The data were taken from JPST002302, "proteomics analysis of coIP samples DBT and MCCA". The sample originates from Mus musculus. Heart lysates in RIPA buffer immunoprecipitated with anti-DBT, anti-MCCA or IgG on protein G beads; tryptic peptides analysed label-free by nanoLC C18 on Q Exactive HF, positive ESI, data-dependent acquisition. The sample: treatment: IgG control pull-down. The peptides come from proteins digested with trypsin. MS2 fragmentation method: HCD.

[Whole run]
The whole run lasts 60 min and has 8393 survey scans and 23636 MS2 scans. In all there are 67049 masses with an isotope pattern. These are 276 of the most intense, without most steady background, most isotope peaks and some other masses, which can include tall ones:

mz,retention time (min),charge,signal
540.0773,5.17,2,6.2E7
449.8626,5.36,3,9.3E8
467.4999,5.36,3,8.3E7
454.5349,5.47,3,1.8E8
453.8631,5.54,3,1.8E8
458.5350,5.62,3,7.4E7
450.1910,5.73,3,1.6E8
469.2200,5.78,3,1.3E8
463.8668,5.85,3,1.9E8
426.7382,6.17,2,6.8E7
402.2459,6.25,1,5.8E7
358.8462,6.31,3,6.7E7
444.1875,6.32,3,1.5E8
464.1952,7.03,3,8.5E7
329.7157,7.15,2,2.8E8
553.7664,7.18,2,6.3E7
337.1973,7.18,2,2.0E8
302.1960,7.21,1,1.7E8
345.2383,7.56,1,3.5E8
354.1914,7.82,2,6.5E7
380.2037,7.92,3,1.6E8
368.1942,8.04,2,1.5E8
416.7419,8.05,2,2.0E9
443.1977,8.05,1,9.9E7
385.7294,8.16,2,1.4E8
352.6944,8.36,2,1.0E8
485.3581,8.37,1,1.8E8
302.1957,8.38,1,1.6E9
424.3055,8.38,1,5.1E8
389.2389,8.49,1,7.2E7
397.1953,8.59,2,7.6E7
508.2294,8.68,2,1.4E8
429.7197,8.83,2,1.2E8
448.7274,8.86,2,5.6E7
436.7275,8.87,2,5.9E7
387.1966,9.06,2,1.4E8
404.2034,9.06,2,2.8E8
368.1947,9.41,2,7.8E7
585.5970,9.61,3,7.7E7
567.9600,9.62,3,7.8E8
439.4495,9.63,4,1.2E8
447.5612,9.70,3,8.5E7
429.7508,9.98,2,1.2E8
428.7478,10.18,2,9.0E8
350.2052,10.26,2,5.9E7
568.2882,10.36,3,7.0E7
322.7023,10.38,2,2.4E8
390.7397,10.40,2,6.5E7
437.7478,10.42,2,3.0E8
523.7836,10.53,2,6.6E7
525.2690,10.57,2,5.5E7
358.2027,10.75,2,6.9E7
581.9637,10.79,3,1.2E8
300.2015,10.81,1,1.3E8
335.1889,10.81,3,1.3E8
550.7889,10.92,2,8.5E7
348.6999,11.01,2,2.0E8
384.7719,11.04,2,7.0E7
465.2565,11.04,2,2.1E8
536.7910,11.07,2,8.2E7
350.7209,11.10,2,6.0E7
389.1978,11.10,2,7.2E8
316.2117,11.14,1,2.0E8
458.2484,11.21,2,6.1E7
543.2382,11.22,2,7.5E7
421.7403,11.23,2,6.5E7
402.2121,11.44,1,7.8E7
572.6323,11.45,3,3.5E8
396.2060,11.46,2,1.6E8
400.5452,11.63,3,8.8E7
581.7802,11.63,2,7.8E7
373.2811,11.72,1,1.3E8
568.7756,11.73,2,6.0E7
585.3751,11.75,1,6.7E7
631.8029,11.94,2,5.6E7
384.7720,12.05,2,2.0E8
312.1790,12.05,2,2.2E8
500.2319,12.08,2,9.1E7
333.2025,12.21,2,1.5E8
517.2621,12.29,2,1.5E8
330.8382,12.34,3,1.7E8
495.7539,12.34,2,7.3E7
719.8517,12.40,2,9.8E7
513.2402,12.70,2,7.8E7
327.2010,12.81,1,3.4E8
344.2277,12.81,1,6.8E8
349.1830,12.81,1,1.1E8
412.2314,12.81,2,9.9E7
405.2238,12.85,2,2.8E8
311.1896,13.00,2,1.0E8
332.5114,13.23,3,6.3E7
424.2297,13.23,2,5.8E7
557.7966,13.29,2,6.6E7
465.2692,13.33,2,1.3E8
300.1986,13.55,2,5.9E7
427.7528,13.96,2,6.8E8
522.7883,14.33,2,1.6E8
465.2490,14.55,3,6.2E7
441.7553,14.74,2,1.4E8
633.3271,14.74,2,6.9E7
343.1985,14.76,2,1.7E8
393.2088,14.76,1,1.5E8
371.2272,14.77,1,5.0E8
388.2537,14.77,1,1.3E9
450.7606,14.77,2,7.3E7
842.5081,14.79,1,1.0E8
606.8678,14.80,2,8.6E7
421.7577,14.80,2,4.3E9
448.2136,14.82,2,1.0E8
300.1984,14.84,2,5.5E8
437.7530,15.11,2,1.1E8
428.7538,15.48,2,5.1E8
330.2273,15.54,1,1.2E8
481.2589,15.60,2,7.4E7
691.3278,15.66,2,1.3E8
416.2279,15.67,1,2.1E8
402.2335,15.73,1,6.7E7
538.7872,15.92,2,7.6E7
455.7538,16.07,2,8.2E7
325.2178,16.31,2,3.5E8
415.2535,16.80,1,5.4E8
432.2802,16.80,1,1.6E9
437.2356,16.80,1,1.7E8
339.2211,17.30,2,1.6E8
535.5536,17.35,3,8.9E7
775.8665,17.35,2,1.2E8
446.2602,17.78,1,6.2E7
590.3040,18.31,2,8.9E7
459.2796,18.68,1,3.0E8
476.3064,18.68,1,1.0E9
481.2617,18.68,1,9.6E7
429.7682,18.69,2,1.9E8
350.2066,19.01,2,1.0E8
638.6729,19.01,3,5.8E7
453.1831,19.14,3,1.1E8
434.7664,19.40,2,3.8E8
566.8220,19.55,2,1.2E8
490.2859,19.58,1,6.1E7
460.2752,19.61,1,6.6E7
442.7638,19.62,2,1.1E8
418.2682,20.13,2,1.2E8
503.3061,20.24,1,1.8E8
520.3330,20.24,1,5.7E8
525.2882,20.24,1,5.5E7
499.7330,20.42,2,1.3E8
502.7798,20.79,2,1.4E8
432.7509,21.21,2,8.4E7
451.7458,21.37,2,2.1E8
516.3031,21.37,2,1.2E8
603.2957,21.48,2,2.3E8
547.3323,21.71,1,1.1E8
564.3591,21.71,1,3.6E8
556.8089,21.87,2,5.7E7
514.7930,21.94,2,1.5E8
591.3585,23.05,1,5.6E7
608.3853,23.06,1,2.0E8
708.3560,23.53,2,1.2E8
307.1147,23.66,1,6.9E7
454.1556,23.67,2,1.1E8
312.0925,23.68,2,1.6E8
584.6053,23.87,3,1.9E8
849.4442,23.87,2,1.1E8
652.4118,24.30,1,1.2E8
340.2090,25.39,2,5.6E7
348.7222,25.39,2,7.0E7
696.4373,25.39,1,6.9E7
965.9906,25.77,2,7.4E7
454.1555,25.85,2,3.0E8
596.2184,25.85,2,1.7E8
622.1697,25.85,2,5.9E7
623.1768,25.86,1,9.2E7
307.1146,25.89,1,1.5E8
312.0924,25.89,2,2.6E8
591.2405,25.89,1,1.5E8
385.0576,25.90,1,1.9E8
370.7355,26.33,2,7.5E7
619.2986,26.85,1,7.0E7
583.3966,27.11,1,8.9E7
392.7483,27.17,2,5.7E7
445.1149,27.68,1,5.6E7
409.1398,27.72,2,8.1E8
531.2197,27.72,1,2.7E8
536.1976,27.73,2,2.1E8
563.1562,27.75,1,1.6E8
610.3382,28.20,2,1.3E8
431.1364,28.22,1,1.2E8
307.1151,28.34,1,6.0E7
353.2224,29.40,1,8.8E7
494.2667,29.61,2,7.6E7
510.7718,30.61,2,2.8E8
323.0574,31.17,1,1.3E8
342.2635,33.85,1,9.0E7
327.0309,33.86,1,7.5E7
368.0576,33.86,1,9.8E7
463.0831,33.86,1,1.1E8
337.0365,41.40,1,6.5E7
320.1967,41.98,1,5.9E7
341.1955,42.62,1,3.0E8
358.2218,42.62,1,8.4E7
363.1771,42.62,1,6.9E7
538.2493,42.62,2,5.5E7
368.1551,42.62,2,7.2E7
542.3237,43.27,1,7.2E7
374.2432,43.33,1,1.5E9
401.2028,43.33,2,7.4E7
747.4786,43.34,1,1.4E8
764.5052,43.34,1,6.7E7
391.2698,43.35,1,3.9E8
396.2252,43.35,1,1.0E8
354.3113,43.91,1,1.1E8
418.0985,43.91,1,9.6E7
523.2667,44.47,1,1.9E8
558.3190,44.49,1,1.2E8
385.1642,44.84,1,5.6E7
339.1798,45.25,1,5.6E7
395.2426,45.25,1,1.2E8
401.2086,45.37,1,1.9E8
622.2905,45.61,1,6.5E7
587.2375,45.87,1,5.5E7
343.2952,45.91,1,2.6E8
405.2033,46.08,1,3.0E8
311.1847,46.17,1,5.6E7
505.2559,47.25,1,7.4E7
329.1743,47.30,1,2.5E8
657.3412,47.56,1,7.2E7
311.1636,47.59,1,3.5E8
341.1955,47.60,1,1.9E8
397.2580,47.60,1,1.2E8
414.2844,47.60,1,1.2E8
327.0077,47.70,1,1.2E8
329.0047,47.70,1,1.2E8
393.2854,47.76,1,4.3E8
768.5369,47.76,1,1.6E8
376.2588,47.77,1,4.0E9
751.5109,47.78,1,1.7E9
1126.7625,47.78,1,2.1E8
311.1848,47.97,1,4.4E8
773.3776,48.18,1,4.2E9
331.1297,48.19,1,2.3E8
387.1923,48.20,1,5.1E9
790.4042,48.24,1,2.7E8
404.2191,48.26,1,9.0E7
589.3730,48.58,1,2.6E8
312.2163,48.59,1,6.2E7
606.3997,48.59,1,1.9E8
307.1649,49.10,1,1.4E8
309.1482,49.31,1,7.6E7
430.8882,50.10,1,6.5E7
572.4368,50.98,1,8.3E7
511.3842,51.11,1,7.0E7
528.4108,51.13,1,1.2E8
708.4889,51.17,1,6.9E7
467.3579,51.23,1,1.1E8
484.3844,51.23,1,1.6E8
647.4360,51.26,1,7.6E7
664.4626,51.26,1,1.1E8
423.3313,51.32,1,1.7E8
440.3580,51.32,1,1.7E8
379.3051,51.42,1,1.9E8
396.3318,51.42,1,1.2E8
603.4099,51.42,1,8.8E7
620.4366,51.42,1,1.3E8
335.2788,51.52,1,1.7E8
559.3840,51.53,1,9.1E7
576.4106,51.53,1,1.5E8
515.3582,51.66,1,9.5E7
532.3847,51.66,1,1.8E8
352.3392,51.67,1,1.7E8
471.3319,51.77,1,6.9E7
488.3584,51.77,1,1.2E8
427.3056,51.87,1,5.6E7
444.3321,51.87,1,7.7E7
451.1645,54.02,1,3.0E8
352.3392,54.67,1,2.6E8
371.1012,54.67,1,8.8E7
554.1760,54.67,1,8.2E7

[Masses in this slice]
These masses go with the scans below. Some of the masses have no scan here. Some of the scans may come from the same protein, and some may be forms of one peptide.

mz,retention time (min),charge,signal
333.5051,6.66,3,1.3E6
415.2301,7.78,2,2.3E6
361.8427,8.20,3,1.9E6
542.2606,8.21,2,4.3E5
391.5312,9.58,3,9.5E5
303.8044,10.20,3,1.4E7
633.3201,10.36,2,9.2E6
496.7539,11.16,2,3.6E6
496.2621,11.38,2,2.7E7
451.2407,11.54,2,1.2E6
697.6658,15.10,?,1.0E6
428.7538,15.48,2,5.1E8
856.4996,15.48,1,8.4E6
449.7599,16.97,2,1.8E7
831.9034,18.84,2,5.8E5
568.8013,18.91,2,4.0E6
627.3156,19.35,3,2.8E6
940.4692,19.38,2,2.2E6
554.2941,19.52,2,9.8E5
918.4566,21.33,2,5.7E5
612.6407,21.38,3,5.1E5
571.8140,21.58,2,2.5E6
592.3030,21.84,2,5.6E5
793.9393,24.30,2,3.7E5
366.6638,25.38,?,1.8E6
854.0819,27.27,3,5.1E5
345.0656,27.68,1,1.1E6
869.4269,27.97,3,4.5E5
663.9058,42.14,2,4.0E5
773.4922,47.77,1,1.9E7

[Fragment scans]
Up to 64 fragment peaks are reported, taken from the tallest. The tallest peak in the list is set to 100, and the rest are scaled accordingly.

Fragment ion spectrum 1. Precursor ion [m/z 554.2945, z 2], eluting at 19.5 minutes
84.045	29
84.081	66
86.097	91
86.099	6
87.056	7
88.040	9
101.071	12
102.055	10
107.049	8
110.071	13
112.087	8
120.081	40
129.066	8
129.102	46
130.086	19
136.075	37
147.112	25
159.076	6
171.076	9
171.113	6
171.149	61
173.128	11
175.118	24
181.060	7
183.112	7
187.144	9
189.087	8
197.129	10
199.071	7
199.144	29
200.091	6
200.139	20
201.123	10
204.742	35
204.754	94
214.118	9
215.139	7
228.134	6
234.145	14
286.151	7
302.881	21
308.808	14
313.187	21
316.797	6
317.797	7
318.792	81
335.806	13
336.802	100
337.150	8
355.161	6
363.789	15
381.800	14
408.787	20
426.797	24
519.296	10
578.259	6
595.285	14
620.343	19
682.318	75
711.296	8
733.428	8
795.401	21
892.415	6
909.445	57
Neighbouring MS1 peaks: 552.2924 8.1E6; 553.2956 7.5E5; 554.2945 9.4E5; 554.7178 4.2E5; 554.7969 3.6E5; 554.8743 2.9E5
Top hit: VVNISSM[Dioxidation]LGR [85%]
Protein: D-beta-hydroxybutyrate dehydrogenase, mitochondrial (Bdh1, Q80XN0)
Peaks accounted for: 86.097: imm L/I, 87.056: imm N, 112.087: imm R-NH3, 171.149: a2, 175.118: y1, 199.144: b2, 313.187: b3, 578.259: y5-NH3, 595.285: y5, 682.318: y6, 795.401: y7, 892.415: y8-NH3, 909.445: y8

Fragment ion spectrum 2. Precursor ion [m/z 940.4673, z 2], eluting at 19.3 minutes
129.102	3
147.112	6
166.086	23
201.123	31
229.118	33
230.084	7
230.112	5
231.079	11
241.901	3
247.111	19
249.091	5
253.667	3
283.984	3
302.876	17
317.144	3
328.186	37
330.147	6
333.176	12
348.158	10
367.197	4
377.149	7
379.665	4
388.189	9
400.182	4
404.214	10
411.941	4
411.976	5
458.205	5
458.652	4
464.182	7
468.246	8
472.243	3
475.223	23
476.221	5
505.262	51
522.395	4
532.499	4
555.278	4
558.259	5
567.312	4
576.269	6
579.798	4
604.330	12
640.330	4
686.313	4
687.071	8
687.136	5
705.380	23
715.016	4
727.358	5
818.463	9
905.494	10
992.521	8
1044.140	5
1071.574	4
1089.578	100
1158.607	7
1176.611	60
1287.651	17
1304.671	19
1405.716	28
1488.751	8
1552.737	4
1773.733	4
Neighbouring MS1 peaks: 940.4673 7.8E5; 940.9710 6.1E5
Top hit: DIVM[Oxidation]TQSPSSLTVTAGEK [99%]
Protein: Immunoglobulin kappa variable 8-19 (Igkv8-19, A0A0G2JFN8)
Peaks accounted for: 129.102: y1-H2O, 147.112: y1, 201.123: a2, 229.118: b2, 230.112: internal TQ, 231.079: internal M[Oxidation]T-H2O, 247.111: internal VM[Oxidation], 249.091: internal M[Oxidation]T, 317.144: internal TQS, 328.186: b3, 330.147: internal VM[Oxidation]T-H2O, 333.176: y3, 348.158: internal VM[Oxidation]T, 377.149: internal M[Oxidation]TQ, 400.182: internal QSPS, 404.214: y4, 464.182: internal M[Oxidation]TQS, 475.223: b4, 476.221: internal VM[Oxidation]TQ, 505.262: y5, 558.259: b5-H2O, 576.269: b5, 579.798: y12-H2O++, 604.330: y6, 640.330: b6-CH4SO, 686.313: b6-H2O, 705.380: y7, 727.358: b7-CH4SO, 818.463: y8, 905.494: y9, 992.521: y10, 1071.574: y11-H2O, 1089.578: y11, 1158.607: y12-H2O, 1176.611: y12, 1287.651: y13-NH3, 1304.671: y13, 1405.716: y14, 1488.751: y15-CH4SO

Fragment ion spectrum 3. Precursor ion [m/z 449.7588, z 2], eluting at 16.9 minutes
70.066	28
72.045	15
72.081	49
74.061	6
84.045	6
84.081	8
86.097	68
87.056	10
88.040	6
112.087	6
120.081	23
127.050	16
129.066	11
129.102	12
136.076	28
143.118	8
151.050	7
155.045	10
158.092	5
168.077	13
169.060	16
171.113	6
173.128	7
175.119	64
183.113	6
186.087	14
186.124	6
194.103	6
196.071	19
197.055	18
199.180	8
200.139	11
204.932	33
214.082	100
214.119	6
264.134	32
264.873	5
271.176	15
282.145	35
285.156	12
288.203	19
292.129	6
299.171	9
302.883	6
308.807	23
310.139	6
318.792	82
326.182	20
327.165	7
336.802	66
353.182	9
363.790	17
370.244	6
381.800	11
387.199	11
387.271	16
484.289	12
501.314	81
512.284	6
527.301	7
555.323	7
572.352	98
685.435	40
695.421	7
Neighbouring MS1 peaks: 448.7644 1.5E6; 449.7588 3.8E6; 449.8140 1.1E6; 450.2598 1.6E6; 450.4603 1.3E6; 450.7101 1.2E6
Top hit: [Acetyl]-GNLANVIR [80%]
Protein: ADP/ATP translocase 1 (Slc25a4, P48962) (or a close relative), if the peptide is right
Peaks accounted for: 72.045: a1, 72.081: imm V, 86.097: imm L/I, 87.056: imm N, 112.087: imm R-NH3, 158.092: y1-NH3, 175.119: y1, 186.087: a2, 186.124: internal NV-CO, 196.071: b2-H2O, 197.055: b2-NH3, 214.082: b2, 214.119: internal NV, 271.176: y2-NH3, 285.156: internal ANV, 288.203: y2, 299.171: a3, 310.139: b3-NH3, 327.165: b3, 370.244: y3-NH3, 387.271: y3, 484.289: y4-NH3, 501.314: y4, 555.323: y5-NH3, 572.352: y5, 685.435: y6

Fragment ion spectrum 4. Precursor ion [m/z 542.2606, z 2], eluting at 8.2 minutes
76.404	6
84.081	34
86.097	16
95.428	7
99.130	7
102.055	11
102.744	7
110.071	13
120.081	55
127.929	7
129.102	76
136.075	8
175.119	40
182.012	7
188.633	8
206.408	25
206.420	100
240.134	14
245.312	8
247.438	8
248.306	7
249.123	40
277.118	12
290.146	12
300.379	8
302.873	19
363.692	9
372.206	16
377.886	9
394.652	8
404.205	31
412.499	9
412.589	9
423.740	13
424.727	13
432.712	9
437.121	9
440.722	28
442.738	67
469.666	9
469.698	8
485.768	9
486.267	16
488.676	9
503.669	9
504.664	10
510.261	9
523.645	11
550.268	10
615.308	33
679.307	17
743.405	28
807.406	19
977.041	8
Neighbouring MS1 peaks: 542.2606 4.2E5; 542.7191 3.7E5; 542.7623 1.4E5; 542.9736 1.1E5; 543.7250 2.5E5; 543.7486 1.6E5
Top hit: FEKEM[Oxidation]IDR [99%]
Protein: 2,4-dienoyl-CoA reductase [(3E)-enoyl-CoA-producing], mitochondrial (Decr1, Q9CQ62)
Peaks accounted for: 84.081: imm K-NH3, 86.097: imm L/I, 102.055: imm E, 120.081: imm F, 175.119: y1, 249.123: a2, 277.118: b2, 290.146: y2, 372.206: y6-CH4SO++, 404.205: y6++, 486.267: y4-CH4SO, 510.261: precursor-CH4SO++, 550.268: y4, 615.308: y5-CH4SO, 679.307: y5, 743.405: y6-CH4SO, 807.406: y6

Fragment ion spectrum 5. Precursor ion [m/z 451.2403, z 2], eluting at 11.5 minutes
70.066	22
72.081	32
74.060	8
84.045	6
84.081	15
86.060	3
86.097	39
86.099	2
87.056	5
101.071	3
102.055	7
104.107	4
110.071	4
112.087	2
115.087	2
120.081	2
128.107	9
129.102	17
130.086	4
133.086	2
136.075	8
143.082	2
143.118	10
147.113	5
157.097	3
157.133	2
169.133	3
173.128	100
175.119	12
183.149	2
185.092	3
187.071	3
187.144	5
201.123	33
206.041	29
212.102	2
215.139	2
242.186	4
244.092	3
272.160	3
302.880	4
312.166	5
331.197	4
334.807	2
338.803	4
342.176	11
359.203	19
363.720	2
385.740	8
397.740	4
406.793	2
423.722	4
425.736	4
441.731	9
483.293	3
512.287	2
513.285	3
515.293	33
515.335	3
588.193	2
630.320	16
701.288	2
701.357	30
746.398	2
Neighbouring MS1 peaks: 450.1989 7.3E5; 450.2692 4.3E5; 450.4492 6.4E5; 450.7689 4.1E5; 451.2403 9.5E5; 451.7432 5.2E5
Top hit: SLADGVPSR [98%]
Protein: Ig-like domain-containing protein (I6L9E1)
Peaks accounted for: 70.066: imm P, 72.081: imm V, 86.097: imm L/I, 112.087: imm R-NH3, 129.102: internal GV-CO, 157.097: internal GV, 173.128: a2, 175.119: y1, 185.092: internal PS, 187.071: internal AD, 201.123: b2, 244.092: internal ADG, 272.160: b3, 342.176: y3-NH3, 359.203: y3, 515.293: y5, 630.320: y6, 701.357: y7

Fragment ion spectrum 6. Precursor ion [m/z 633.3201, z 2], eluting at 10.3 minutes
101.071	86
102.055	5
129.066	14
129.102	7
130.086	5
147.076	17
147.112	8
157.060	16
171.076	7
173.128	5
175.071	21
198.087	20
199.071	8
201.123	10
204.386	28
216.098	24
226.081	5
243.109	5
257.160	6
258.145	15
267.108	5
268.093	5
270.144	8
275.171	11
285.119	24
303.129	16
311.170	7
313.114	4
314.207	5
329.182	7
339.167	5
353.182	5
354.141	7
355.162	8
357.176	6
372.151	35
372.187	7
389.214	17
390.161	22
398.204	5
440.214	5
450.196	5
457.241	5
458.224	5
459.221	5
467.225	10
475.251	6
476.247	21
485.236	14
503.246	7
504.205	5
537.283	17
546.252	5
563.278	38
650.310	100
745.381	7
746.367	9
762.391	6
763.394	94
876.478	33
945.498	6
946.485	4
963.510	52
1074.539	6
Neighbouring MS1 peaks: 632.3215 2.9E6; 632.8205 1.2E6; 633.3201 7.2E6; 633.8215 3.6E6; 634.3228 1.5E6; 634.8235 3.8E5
Top hit: SSQSLLSSSNQK [75%]
Peaks accounted for: 101.071: imm Q, 129.102: y1-H2O, 130.086: y1-NH3, 147.076: a2, 147.112: y1, 157.060: b2-H2O, 173.128: internal SL-CO, 175.071: b2, 198.087: internal SQ-H2O, 201.123: internal SL, 216.098: internal SQ, 243.109: internal NQ, 257.160: y2-H2O, 258.145: y2-NH3, 275.171: y2, 285.119: b3-H2O, 303.129: b3, 311.170: internal QSL-H2O, 314.207: internal SLL, 329.182: internal QSL, 372.151: b4-H2O, 372.187: y3-NH3, 389.214: y3, 390.161: b4, 459.221: y4-NH3, 475.251: a5, 476.247: y4, 485.236: b5-H2O, 503.246: b5, 537.283: y10-H2O++, 546.252: y5-NH3, 563.278: y5, 650.310: y6, 745.381: y7-H2O, 746.367: y7-NH3, 763.394: y7, 876.478: y8, 945.498: y9-H2O, 946.485: y9-NH3, 963.510: y9, 1074.539: y10-NH3

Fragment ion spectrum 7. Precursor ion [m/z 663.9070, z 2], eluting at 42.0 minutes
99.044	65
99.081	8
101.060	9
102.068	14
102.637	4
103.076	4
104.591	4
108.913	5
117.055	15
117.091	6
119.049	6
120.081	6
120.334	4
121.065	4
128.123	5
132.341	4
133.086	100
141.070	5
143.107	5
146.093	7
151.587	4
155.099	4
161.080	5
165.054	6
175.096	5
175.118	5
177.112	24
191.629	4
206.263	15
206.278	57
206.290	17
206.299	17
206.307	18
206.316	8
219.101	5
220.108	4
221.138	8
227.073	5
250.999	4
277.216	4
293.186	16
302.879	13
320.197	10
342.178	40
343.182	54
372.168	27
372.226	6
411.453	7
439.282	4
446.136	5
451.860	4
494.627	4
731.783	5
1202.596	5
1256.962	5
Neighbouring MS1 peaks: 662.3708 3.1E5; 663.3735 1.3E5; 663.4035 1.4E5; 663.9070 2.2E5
Top hit: not identified

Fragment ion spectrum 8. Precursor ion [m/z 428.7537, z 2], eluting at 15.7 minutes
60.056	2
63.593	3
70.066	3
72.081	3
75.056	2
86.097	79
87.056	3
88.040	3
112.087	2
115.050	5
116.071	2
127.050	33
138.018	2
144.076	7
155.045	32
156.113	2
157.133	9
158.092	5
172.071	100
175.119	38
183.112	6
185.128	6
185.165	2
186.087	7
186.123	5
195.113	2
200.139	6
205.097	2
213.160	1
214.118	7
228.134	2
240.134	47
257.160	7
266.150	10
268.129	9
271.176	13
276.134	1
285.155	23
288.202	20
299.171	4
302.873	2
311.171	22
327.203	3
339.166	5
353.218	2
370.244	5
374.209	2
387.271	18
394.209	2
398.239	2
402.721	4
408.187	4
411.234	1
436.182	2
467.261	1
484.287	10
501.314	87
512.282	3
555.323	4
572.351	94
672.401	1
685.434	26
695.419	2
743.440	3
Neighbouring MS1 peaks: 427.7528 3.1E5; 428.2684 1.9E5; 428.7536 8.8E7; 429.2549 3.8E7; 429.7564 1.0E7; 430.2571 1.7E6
Top hit: GNLANVIR [99%]
Protein: ADP/ATP translocase 1 (Slc25a4, P48962) (or a close relative)
Peaks accounted for: 72.081: imm V, 86.097: imm L/I, 87.056: imm N, 112.087: imm R-NH3, 144.076: a2, 155.045: b2-NH3, 157.133: internal LA-CO, 158.092: y1-NH3, 172.071: b2, 175.119: y1, 185.128: internal LA, 185.165: internal VI-CO, 186.087: internal AN, 186.123: internal NV-CO, 200.139: internal NL-CO, 213.160: internal VI, 214.118: internal NV, 228.134: internal NL, 257.160: a3, 268.129: b3-NH3, 271.176: y2-NH3, 285.155: b3, 288.202: y2, 299.171: internal NLA, 327.203: internal NVI, 339.166: b4-NH3, 370.244: y3-NH3, 387.271: y3, 398.239: internal LANV, 484.287: y4-NH3, 501.314: y4, 555.323: y5-NH3, 572.351: y5, 685.434: y6

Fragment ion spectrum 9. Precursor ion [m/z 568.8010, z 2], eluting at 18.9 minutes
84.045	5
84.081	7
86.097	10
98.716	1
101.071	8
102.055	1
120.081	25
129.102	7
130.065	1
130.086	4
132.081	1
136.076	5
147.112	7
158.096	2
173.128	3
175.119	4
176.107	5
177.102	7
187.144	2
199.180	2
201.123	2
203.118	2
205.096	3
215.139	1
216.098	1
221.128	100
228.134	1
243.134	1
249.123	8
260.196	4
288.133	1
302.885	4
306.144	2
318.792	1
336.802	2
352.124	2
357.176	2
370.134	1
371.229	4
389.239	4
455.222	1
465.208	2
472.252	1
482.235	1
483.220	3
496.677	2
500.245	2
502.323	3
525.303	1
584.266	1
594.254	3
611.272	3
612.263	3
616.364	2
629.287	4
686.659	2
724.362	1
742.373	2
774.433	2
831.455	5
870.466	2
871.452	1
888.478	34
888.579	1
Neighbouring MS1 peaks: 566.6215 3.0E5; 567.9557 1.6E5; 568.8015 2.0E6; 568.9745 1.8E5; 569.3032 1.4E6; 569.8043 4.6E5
Top hit: TFGGGTNLEIK [75%]
Peaks accounted for: 84.045: imm E-H2O, 84.081: imm K-NH3, 86.097: imm L/I, 102.055: imm E, 120.081: imm F, 129.102: y1-H2O, 130.086: y1-NH3, 147.112: y1, 177.102: internal FG-CO, 205.096: internal FG, 215.139: internal LE-CO, 216.098: internal TN, 221.128: a2, 228.134: internal NL, 243.134: internal LE, 249.123: b2, 260.196: y2, 288.133: b3-H2O, 306.144: b3, 357.176: internal NLE, 371.229: y3-H2O, 389.239: y3, 502.323: y4, 616.364: y5, 774.433: y7, 831.455: y8, 870.466: y9-H2O, 871.452: y9-NH3, 888.478: y9

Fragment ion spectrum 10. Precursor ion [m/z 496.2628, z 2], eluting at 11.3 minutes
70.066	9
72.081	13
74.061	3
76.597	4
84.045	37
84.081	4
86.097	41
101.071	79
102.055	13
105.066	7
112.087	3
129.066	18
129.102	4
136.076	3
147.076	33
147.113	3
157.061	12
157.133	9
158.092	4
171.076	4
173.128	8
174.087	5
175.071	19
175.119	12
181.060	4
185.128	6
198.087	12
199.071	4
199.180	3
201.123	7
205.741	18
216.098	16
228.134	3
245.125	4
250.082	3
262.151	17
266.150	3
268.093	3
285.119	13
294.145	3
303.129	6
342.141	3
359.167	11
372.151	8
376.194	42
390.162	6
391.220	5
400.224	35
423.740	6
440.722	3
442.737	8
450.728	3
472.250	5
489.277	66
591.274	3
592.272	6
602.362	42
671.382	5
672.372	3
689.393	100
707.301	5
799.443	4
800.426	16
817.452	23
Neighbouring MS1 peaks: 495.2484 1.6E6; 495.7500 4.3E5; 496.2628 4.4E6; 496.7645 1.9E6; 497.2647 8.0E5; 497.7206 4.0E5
Top hit: SSQSLLNSR [99%]
Protein: ScFv B8E5 protein (scFv B8E5, Q6KB05)
Peaks accounted for: 84.045: imm Q-NH3, 86.097: imm L/I, 101.071: imm Q, 112.087: imm R-NH3, 147.076: a2, 157.061: b2-H2O, 158.092: y1-NH3, 173.128: internal SL-CO, 175.071: b2, 175.119: y1, 198.087: internal SQ-H2O, 201.123: internal SL, 216.098: internal SQ, 228.134: internal LN, 245.125: y2-NH3, 262.151: y2, 285.119: b3-H2O, 303.129: b3, 359.167: y3-NH3, 372.151: b4-H2O, 376.194: y3, 390.162: b4, 400.224: y7-H2O++, 472.250: y4-NH3, 489.277: y4, 602.362: y5, 671.382: y6-H2O, 672.372: y6-NH3, 689.393: y6, 799.443: y7-H2O, 800.426: y7-NH3, 817.452: y7

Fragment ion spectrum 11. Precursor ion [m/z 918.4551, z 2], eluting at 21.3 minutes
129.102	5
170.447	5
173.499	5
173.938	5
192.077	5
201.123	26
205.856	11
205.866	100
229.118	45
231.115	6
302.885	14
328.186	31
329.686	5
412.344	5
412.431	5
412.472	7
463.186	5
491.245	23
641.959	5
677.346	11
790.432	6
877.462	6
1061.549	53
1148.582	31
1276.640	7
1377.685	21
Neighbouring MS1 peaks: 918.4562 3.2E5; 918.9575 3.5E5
Top hit: DIVMTQSPSSLSVSAGEK [99%]
Protein: Immunoglobulin kappa variable 8-28 (Igkv8-28, A0A0G2JE47)
Peaks accounted for: 129.102: y1-H2O, 201.123: a2, 229.118: b2, 231.115: internal VM, 328.186: b3, 491.245: y5, 677.346: y7, 790.432: y8, 877.462: y9, 1061.549: y11, 1148.582: y12, 1276.640: y13, 1377.685: y14

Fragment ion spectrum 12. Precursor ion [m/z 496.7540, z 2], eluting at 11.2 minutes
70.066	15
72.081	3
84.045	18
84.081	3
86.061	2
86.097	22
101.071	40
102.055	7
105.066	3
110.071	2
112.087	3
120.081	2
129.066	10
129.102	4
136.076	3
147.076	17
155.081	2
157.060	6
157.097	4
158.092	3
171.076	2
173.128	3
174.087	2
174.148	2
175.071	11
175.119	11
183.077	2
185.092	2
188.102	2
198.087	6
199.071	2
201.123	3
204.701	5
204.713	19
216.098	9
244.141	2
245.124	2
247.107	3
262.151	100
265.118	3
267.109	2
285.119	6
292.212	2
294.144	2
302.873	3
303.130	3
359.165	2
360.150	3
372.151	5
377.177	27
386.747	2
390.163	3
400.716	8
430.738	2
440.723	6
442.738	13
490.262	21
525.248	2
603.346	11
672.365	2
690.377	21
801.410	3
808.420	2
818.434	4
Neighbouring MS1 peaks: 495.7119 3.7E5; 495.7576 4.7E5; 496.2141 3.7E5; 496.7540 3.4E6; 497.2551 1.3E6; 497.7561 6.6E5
Relative to scan 10, the neutral mass is about 0.98 Da heavier. Shared peaks include scan 10's b2, b3, b4, y1 and y2. Shifted by that mass: scan 10's y3 to 377.177, y4 to 490.262, y5 to 603.346, y6 to 690.377, y7 to 818.434.
Top hit: SSQSLLN[Deamidated]SR [99%]
Protein: ScFv B8E5 protein (scFv B8E5, Q6KB05)
Peaks accounted for: 84.045: imm Q-NH3, 86.097: imm L/I, 101.071: imm Q, 112.087: imm R-NH3, 147.076: a2, 157.060: b2-H2O, 158.092: y1-NH3, 173.128: internal SL-CO, 175.071: b2, 175.119: y1, 188.102: internal SQ-CO, 198.087: internal SQ-H2O, 201.123: internal SL, 216.098: internal SQ, 244.141: y2-H2O, 245.124: y2-NH3, 262.151: y2, 285.119: b3-H2O, 303.130: b3, 359.165: y3-H2O, 360.150: y3-NH3, 372.151: b4-H2O, 377.177: y3, 390.163: b4, 400.716: y7-H2O++, 490.262: y4, 603.346: y5, 672.365: y6-H2O, 690.377: y6, 801.410: y7-NH3, 818.434: y7

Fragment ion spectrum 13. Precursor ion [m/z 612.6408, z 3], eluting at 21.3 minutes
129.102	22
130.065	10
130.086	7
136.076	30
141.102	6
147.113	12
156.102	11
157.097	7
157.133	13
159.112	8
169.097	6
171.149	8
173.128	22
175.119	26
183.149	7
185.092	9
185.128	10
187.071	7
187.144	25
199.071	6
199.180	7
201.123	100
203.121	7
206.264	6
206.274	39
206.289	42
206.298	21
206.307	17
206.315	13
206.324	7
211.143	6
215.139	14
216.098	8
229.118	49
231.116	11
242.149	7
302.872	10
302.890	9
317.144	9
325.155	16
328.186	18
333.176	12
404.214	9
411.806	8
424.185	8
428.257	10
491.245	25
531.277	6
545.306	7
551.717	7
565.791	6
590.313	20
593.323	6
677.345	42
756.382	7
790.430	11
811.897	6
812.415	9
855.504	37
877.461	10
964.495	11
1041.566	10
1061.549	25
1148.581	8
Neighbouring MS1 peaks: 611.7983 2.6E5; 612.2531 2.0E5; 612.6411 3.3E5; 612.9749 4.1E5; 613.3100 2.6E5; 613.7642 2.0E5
The same neutral mass as scan 11, in a different charge state and at about the same time. The peaks in common include scan 11's b2, b3, y5, y7, y8, y9, y11 and y12.
Top hit: DIVMTQSPSSLSVSAGEK [99%]
Protein: Immunoglobulin kappa variable 8-28 (Igkv8-28, A0A0G2JE47)
Peaks accounted for: 129.102: y1-H2O, 130.086: y1-NH3, 147.113: y1, 201.123: a2, 216.098: internal SAG, 229.118: b2, 317.144: internal TQS, 328.186: b3, 333.176: y3, 404.214: y4, 491.245: y5, 531.277: y11++, 565.791: y12-H2O++, 590.313: y6, 677.345: y7, 790.430: y8, 877.461: y9, 964.495: y10, 1061.549: y11, 1148.581: y12

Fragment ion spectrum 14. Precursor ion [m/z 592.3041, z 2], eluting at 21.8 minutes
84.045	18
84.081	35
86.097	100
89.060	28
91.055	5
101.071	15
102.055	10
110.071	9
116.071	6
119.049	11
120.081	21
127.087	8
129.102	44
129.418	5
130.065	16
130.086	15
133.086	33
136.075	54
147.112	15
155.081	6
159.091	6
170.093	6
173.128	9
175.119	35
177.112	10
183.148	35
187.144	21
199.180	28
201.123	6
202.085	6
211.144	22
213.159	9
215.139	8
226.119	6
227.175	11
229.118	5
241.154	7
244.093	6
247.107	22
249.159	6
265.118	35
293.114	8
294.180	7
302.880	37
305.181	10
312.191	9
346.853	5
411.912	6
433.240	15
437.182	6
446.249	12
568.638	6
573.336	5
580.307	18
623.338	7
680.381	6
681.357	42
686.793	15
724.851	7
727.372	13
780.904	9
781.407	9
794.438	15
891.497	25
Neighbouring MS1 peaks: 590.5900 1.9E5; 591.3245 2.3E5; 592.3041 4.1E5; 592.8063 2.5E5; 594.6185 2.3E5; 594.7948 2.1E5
Top hit: EYPLTFGAGTK [99%]
Protein: Ig kappa chain V-II region MOPC 167 (P01626)
Peaks accounted for: 84.045: imm E-H2O, 84.081: imm K-NH3, 86.097: imm L/I, 102.055: a1, 120.081: imm F, 129.102: y1-H2O, 130.086: y1-NH3, 136.075: imm Y, 147.112: y1, 265.118: a2, 293.114: b2, 294.180: internal PLT-H2O, 305.181: y3, 312.191: internal PLT, 433.240: y5, 446.249: y9++, 580.307: y6, 681.357: y7, 794.438: y8, 891.497: y9

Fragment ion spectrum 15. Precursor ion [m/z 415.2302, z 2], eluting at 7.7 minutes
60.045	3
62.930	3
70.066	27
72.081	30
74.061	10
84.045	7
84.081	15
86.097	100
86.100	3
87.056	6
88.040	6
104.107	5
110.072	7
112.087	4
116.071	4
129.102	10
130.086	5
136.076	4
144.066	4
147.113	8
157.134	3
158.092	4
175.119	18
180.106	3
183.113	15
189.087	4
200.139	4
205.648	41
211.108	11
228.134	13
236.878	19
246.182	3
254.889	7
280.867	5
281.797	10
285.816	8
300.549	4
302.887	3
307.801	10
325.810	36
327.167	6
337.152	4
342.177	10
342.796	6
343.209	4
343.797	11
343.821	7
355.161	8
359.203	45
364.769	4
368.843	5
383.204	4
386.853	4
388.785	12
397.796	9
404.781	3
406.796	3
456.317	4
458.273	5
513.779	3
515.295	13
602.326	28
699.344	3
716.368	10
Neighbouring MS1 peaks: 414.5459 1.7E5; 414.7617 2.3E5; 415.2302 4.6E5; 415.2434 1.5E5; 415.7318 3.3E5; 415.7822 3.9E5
Top hit: LNSGVPSR [99%]
Protein: Immunoglobulin kappa variable 9-123 (Igkv9-123, A0A140T8N8)
Peaks accounted for: 60.045: imm S, 70.066: imm P, 72.081: imm V, 86.097: imm L/I, 87.056: imm N, 112.087: imm R-NH3, 158.092: y1-NH3, 175.119: y1, 200.139: a2, 211.108: b2-NH3, 228.134: b2, 342.177: y3-NH3, 355.161: b4-NH3, 359.203: y3, 458.273: y4, 515.295: y5, 602.326: y6, 699.344: y7-NH3, 716.368: y7

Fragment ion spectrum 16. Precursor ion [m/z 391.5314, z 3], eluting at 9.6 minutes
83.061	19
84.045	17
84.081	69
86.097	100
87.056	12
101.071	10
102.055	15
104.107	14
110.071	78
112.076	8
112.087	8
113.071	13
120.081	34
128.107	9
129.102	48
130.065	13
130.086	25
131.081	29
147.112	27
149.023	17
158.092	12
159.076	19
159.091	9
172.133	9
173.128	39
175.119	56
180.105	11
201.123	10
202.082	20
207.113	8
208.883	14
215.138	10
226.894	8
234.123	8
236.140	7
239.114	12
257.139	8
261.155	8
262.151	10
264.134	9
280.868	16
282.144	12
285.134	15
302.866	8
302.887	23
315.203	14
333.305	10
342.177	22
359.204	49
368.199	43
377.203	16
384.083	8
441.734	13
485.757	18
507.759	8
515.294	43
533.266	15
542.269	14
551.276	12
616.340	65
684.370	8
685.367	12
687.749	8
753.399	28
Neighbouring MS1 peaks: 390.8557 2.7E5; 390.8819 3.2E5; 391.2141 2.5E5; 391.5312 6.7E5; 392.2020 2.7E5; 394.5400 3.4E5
Top hit: ASNFHTGVPSR [75%]
Peaks accounted for: 87.056: imm N, 110.071: imm H, 112.087: imm R-NH3, 120.081: imm F, 131.081: a2, 158.092: y1-NH3, 159.076: b2, 175.119: y1, 180.105: y3++, 202.082: internal SN, 239.114: internal HT, 257.139: internal FH-CO, 262.151: y2, 285.134: internal FH, 342.177: y3-NH3, 359.204: y3, 368.199: y7-H2O++, 377.203: y7++, 441.734: y8-H2O++, 507.759: y9++, 515.294: y5, 542.269: y10-H2O++, 551.276: y10++, 616.340: y6, 753.399: y7

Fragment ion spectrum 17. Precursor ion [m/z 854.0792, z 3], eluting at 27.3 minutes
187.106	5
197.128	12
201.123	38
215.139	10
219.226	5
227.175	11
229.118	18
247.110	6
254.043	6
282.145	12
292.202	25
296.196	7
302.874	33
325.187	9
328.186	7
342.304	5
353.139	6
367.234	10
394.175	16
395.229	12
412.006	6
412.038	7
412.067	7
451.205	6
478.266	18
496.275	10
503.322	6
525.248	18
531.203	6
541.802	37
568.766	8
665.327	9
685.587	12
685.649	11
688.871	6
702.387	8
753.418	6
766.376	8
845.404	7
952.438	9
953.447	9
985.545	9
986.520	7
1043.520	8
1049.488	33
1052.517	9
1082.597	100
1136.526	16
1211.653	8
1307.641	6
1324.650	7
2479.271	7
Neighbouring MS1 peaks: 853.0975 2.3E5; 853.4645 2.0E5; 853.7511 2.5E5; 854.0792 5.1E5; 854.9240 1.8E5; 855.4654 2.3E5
Top hit: DIVMTQSPSSLSVSAGEKVTM[Oxidation]SC[Carbamidomethyl]K with an M+2 precursor [30%]; DIVM[Oxidation]TQSPSSLSVSAGEKVTMSC[Carbamidomethyl]K with an M+2 precursor [15%]
Protein: Immunoglobulin kappa variable 8-28 (Igkv8-28, A0A0G2JE47), if the peptide is right
Peaks accounted for, assuming the first: 201.123: a2, 229.118: b2, 328.186: b3, 394.175: y3

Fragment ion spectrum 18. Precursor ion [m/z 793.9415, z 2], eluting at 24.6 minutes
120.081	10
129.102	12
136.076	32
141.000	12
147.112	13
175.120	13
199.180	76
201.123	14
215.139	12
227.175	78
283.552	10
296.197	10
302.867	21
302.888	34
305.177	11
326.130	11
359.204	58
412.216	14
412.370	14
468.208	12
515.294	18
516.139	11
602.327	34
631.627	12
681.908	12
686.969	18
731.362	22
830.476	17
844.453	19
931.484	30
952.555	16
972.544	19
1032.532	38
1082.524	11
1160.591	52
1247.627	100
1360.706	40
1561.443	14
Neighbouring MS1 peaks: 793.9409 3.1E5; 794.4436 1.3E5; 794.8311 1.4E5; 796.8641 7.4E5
Top hit: LLISGATSLESGVPSR [75%]
Peaks accounted for: 175.120: y1, 199.180: a2, 201.123: internal IS, 227.175: b2, 359.204: y3, 515.294: y5, 602.327: y6, 731.362: y7, 844.453: y8, 931.484: y9, 1032.532: y10, 1160.591: y12, 1247.627: y13, 1360.706: y14

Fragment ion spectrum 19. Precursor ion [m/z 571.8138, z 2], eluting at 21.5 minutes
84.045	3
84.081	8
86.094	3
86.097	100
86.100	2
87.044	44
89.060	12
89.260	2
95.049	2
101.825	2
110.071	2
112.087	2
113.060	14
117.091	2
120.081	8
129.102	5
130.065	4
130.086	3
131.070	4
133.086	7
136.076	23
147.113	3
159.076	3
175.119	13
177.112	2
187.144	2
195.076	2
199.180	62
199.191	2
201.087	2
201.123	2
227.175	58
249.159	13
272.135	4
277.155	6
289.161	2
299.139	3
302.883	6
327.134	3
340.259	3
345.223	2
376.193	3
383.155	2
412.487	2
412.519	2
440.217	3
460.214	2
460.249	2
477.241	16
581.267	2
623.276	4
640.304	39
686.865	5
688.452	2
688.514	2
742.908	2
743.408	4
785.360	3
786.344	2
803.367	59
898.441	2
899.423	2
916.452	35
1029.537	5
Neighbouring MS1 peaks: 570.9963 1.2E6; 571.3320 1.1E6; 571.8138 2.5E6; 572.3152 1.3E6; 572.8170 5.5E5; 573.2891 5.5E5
Top hit: LLIYYTSNR [75%]
Peaks accounted for: 86.097: imm L/I, 112.087: imm R-NH3, 136.076: imm Y, 175.119: y1, 199.180: a2, 227.175: b2, 249.159: internal IY-CO, 272.135: y2-NH3, 277.155: internal IY, 289.161: y2, 299.139: internal YY-CO, 327.134: internal YY, 340.259: b3, 376.193: y3, 440.217: internal IYY, 460.214: y4-NH3, 477.241: y4, 623.276: y5-NH3, 640.304: y5, 785.360: y6-H2O, 786.344: y6-NH3, 803.367: y6, 898.441: y7-H2O, 899.423: y7-NH3, 916.452: y7, 1029.537: y8

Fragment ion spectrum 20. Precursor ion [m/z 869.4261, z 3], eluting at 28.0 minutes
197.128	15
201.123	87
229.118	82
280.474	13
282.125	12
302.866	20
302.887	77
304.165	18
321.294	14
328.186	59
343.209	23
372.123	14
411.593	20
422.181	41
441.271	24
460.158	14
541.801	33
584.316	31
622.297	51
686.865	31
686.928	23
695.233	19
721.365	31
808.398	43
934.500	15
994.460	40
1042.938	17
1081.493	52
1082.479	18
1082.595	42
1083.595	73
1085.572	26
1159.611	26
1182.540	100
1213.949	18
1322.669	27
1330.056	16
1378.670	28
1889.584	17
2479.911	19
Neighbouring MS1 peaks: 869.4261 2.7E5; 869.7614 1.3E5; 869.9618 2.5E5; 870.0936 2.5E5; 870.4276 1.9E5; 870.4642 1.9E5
Top hit: DIVITQDELSNPVTSGESVSISC[Carbamidomethyl]R [90%]
Protein: Ig kappa chain V-II region MOPC 167 (P01626) (or a close relative)
Peaks accounted for: 197.128: internal PV, 201.123: a2, 229.118: b2, 328.186: b3, 422.181: y3, 441.271: b4, 622.297: y5, 721.365: y6, 808.398: y7, 994.460: y9, 1081.493: y10, 1182.540: y11, 1378.670: y13

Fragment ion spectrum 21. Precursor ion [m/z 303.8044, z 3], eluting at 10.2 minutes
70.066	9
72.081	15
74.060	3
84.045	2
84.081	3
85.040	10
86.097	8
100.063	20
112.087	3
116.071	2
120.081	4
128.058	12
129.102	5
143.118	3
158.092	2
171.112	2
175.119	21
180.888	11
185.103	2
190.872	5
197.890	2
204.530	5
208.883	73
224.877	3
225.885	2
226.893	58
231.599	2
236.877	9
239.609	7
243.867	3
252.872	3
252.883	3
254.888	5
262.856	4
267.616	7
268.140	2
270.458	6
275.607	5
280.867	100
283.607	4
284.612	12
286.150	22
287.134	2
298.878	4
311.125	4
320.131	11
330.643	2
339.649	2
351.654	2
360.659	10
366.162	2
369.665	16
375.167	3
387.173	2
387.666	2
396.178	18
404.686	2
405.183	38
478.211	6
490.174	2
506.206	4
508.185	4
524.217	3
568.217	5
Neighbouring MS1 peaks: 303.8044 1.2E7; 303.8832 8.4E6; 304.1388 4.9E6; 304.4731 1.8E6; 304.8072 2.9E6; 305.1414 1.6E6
Top hit: no confident match

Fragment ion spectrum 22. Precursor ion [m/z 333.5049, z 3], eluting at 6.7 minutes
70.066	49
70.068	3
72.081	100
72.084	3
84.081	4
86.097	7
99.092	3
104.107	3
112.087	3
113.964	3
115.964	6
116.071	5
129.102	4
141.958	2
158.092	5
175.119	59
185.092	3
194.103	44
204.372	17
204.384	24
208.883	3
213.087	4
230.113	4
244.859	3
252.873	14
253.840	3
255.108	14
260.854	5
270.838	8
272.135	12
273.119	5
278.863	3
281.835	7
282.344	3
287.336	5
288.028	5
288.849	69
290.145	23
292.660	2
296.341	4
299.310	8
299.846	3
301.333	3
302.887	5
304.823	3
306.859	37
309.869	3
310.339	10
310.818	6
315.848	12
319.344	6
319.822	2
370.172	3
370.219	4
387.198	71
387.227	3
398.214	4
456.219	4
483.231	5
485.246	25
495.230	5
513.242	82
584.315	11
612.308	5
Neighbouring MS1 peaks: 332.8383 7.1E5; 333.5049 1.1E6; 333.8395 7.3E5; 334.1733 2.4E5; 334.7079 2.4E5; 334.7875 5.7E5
Top hit: no peptide assigned

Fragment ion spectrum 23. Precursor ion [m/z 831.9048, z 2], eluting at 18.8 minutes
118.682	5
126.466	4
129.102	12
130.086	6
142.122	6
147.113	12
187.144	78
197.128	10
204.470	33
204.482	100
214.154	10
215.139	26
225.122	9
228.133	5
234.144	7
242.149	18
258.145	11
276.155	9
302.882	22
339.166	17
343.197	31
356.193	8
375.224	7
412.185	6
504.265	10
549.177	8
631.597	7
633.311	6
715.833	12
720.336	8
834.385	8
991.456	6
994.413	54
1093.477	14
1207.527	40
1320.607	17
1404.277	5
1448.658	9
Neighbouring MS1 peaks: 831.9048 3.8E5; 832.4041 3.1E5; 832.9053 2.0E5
Top hit: TIQLNVC[Carbamidomethyl]NSEEVEK [99%]
Protein: D-beta-hydroxybutyrate dehydrogenase, mitochondrial (Bdh1, Q80XN0)
Peaks accounted for: 129.102: y1-H2O, 130.086: y1-NH3, 147.113: y1, 187.144: a2, 197.128: b2-H2O, 214.154: internal IQ-CO, 215.139: b2, 228.133: internal LN, 242.149: internal IQ, 258.145: y2-H2O, 276.155: y2, 343.197: b3, 356.193: internal QLN, 375.224: y3, 504.265: y4, 633.311: y5, 715.833: y12-H2O++, 720.336: y6, 834.385: y7, 994.413: y8, 1093.477: y9, 1207.527: y10, 1320.607: y11, 1448.658: y12

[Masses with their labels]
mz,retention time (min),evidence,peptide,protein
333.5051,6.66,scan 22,no label,-
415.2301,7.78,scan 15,LNSGVPSR,Igkv9-123
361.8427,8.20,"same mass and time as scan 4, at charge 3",FEKEM[Oxidation]IDR,Decr1
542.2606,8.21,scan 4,FEKEM[Oxidation]IDR,Decr1
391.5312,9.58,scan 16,ASNFHTGVPSR (uncertain),-
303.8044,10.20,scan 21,no label,-
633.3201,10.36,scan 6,SSQSLLSSSNQK (uncertain),-
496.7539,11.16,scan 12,SSQSLLN[Deamidated]SR,scFv B8E5
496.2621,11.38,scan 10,SSQSLLNSR,scFv B8E5
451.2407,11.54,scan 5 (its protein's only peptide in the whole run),SLADGVPSR,Ig-like domain-containing protein (I6L9E1) (rests on one peptide)
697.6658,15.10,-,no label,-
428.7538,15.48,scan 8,GNLANVIR,Slc25a4 (or a close relative)
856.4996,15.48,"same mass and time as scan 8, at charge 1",GNLANVIR,Slc25a4 (or a close relative)
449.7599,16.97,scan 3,[Acetyl]-GNLANVIR (uncertain),"Slc25a4 (or a close relative), if the peptide is right"
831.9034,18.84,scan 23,TIQLNVC[Carbamidomethyl]NSEEVEK,Bdh1
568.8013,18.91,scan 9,TFGGGTNLEIK (uncertain),-
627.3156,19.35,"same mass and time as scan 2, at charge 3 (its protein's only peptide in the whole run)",DIVM[Oxidation]TQSPSSLTVTAGEK,Igkv8-19 (rests on one peptide)
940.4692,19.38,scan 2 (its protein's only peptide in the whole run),DIVM[Oxidation]TQSPSSLTVTAGEK,Igkv8-19 (rests on one peptide)
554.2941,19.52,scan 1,VVNISSM[Dioxidation]LGR,Bdh1
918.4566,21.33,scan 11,DIVMTQSPSSLSVSAGEK,Igkv8-28
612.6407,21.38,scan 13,DIVMTQSPSSLSVSAGEK,Igkv8-28
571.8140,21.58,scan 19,LLIYYTSNR (uncertain),-
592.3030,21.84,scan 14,EYPLTFGAGTK,Ig kappa chain V-II region MOPC 167 (P01626)
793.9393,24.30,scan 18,LLISGATSLESGVPSR (uncertain),-
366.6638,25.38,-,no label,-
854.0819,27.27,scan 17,DIVMTQSPSSLSVSAGEKVTM[Oxidation]SC[Carbamidomethyl]K with an M+2 precursor (only a guess),"Igkv8-28, if the peptide is right"
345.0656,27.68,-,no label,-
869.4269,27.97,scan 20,DIVITQDELSNPVTSGESVSISC[Carbamidomethyl]R,Ig kappa chain V-II region MOPC 167 (P01626) (or a close relative)
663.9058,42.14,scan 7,no label,-
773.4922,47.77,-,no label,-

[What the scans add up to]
- Scans 1 and 23: 2 peptides of D-beta-hydroxybutyrate dehydrogenase, mitochondrial (Bdh1, Q80XN0). These scans cover residues 109-122 and 190-199 of its 343 residues.
- Scans 14 and 20: 2 peptides of Ig kappa chain V-II region MOPC 167 (P01626). These scans cover residues 1-24 and 98-108 of its 112 residues. 1 of the peptides could also come from a close relative.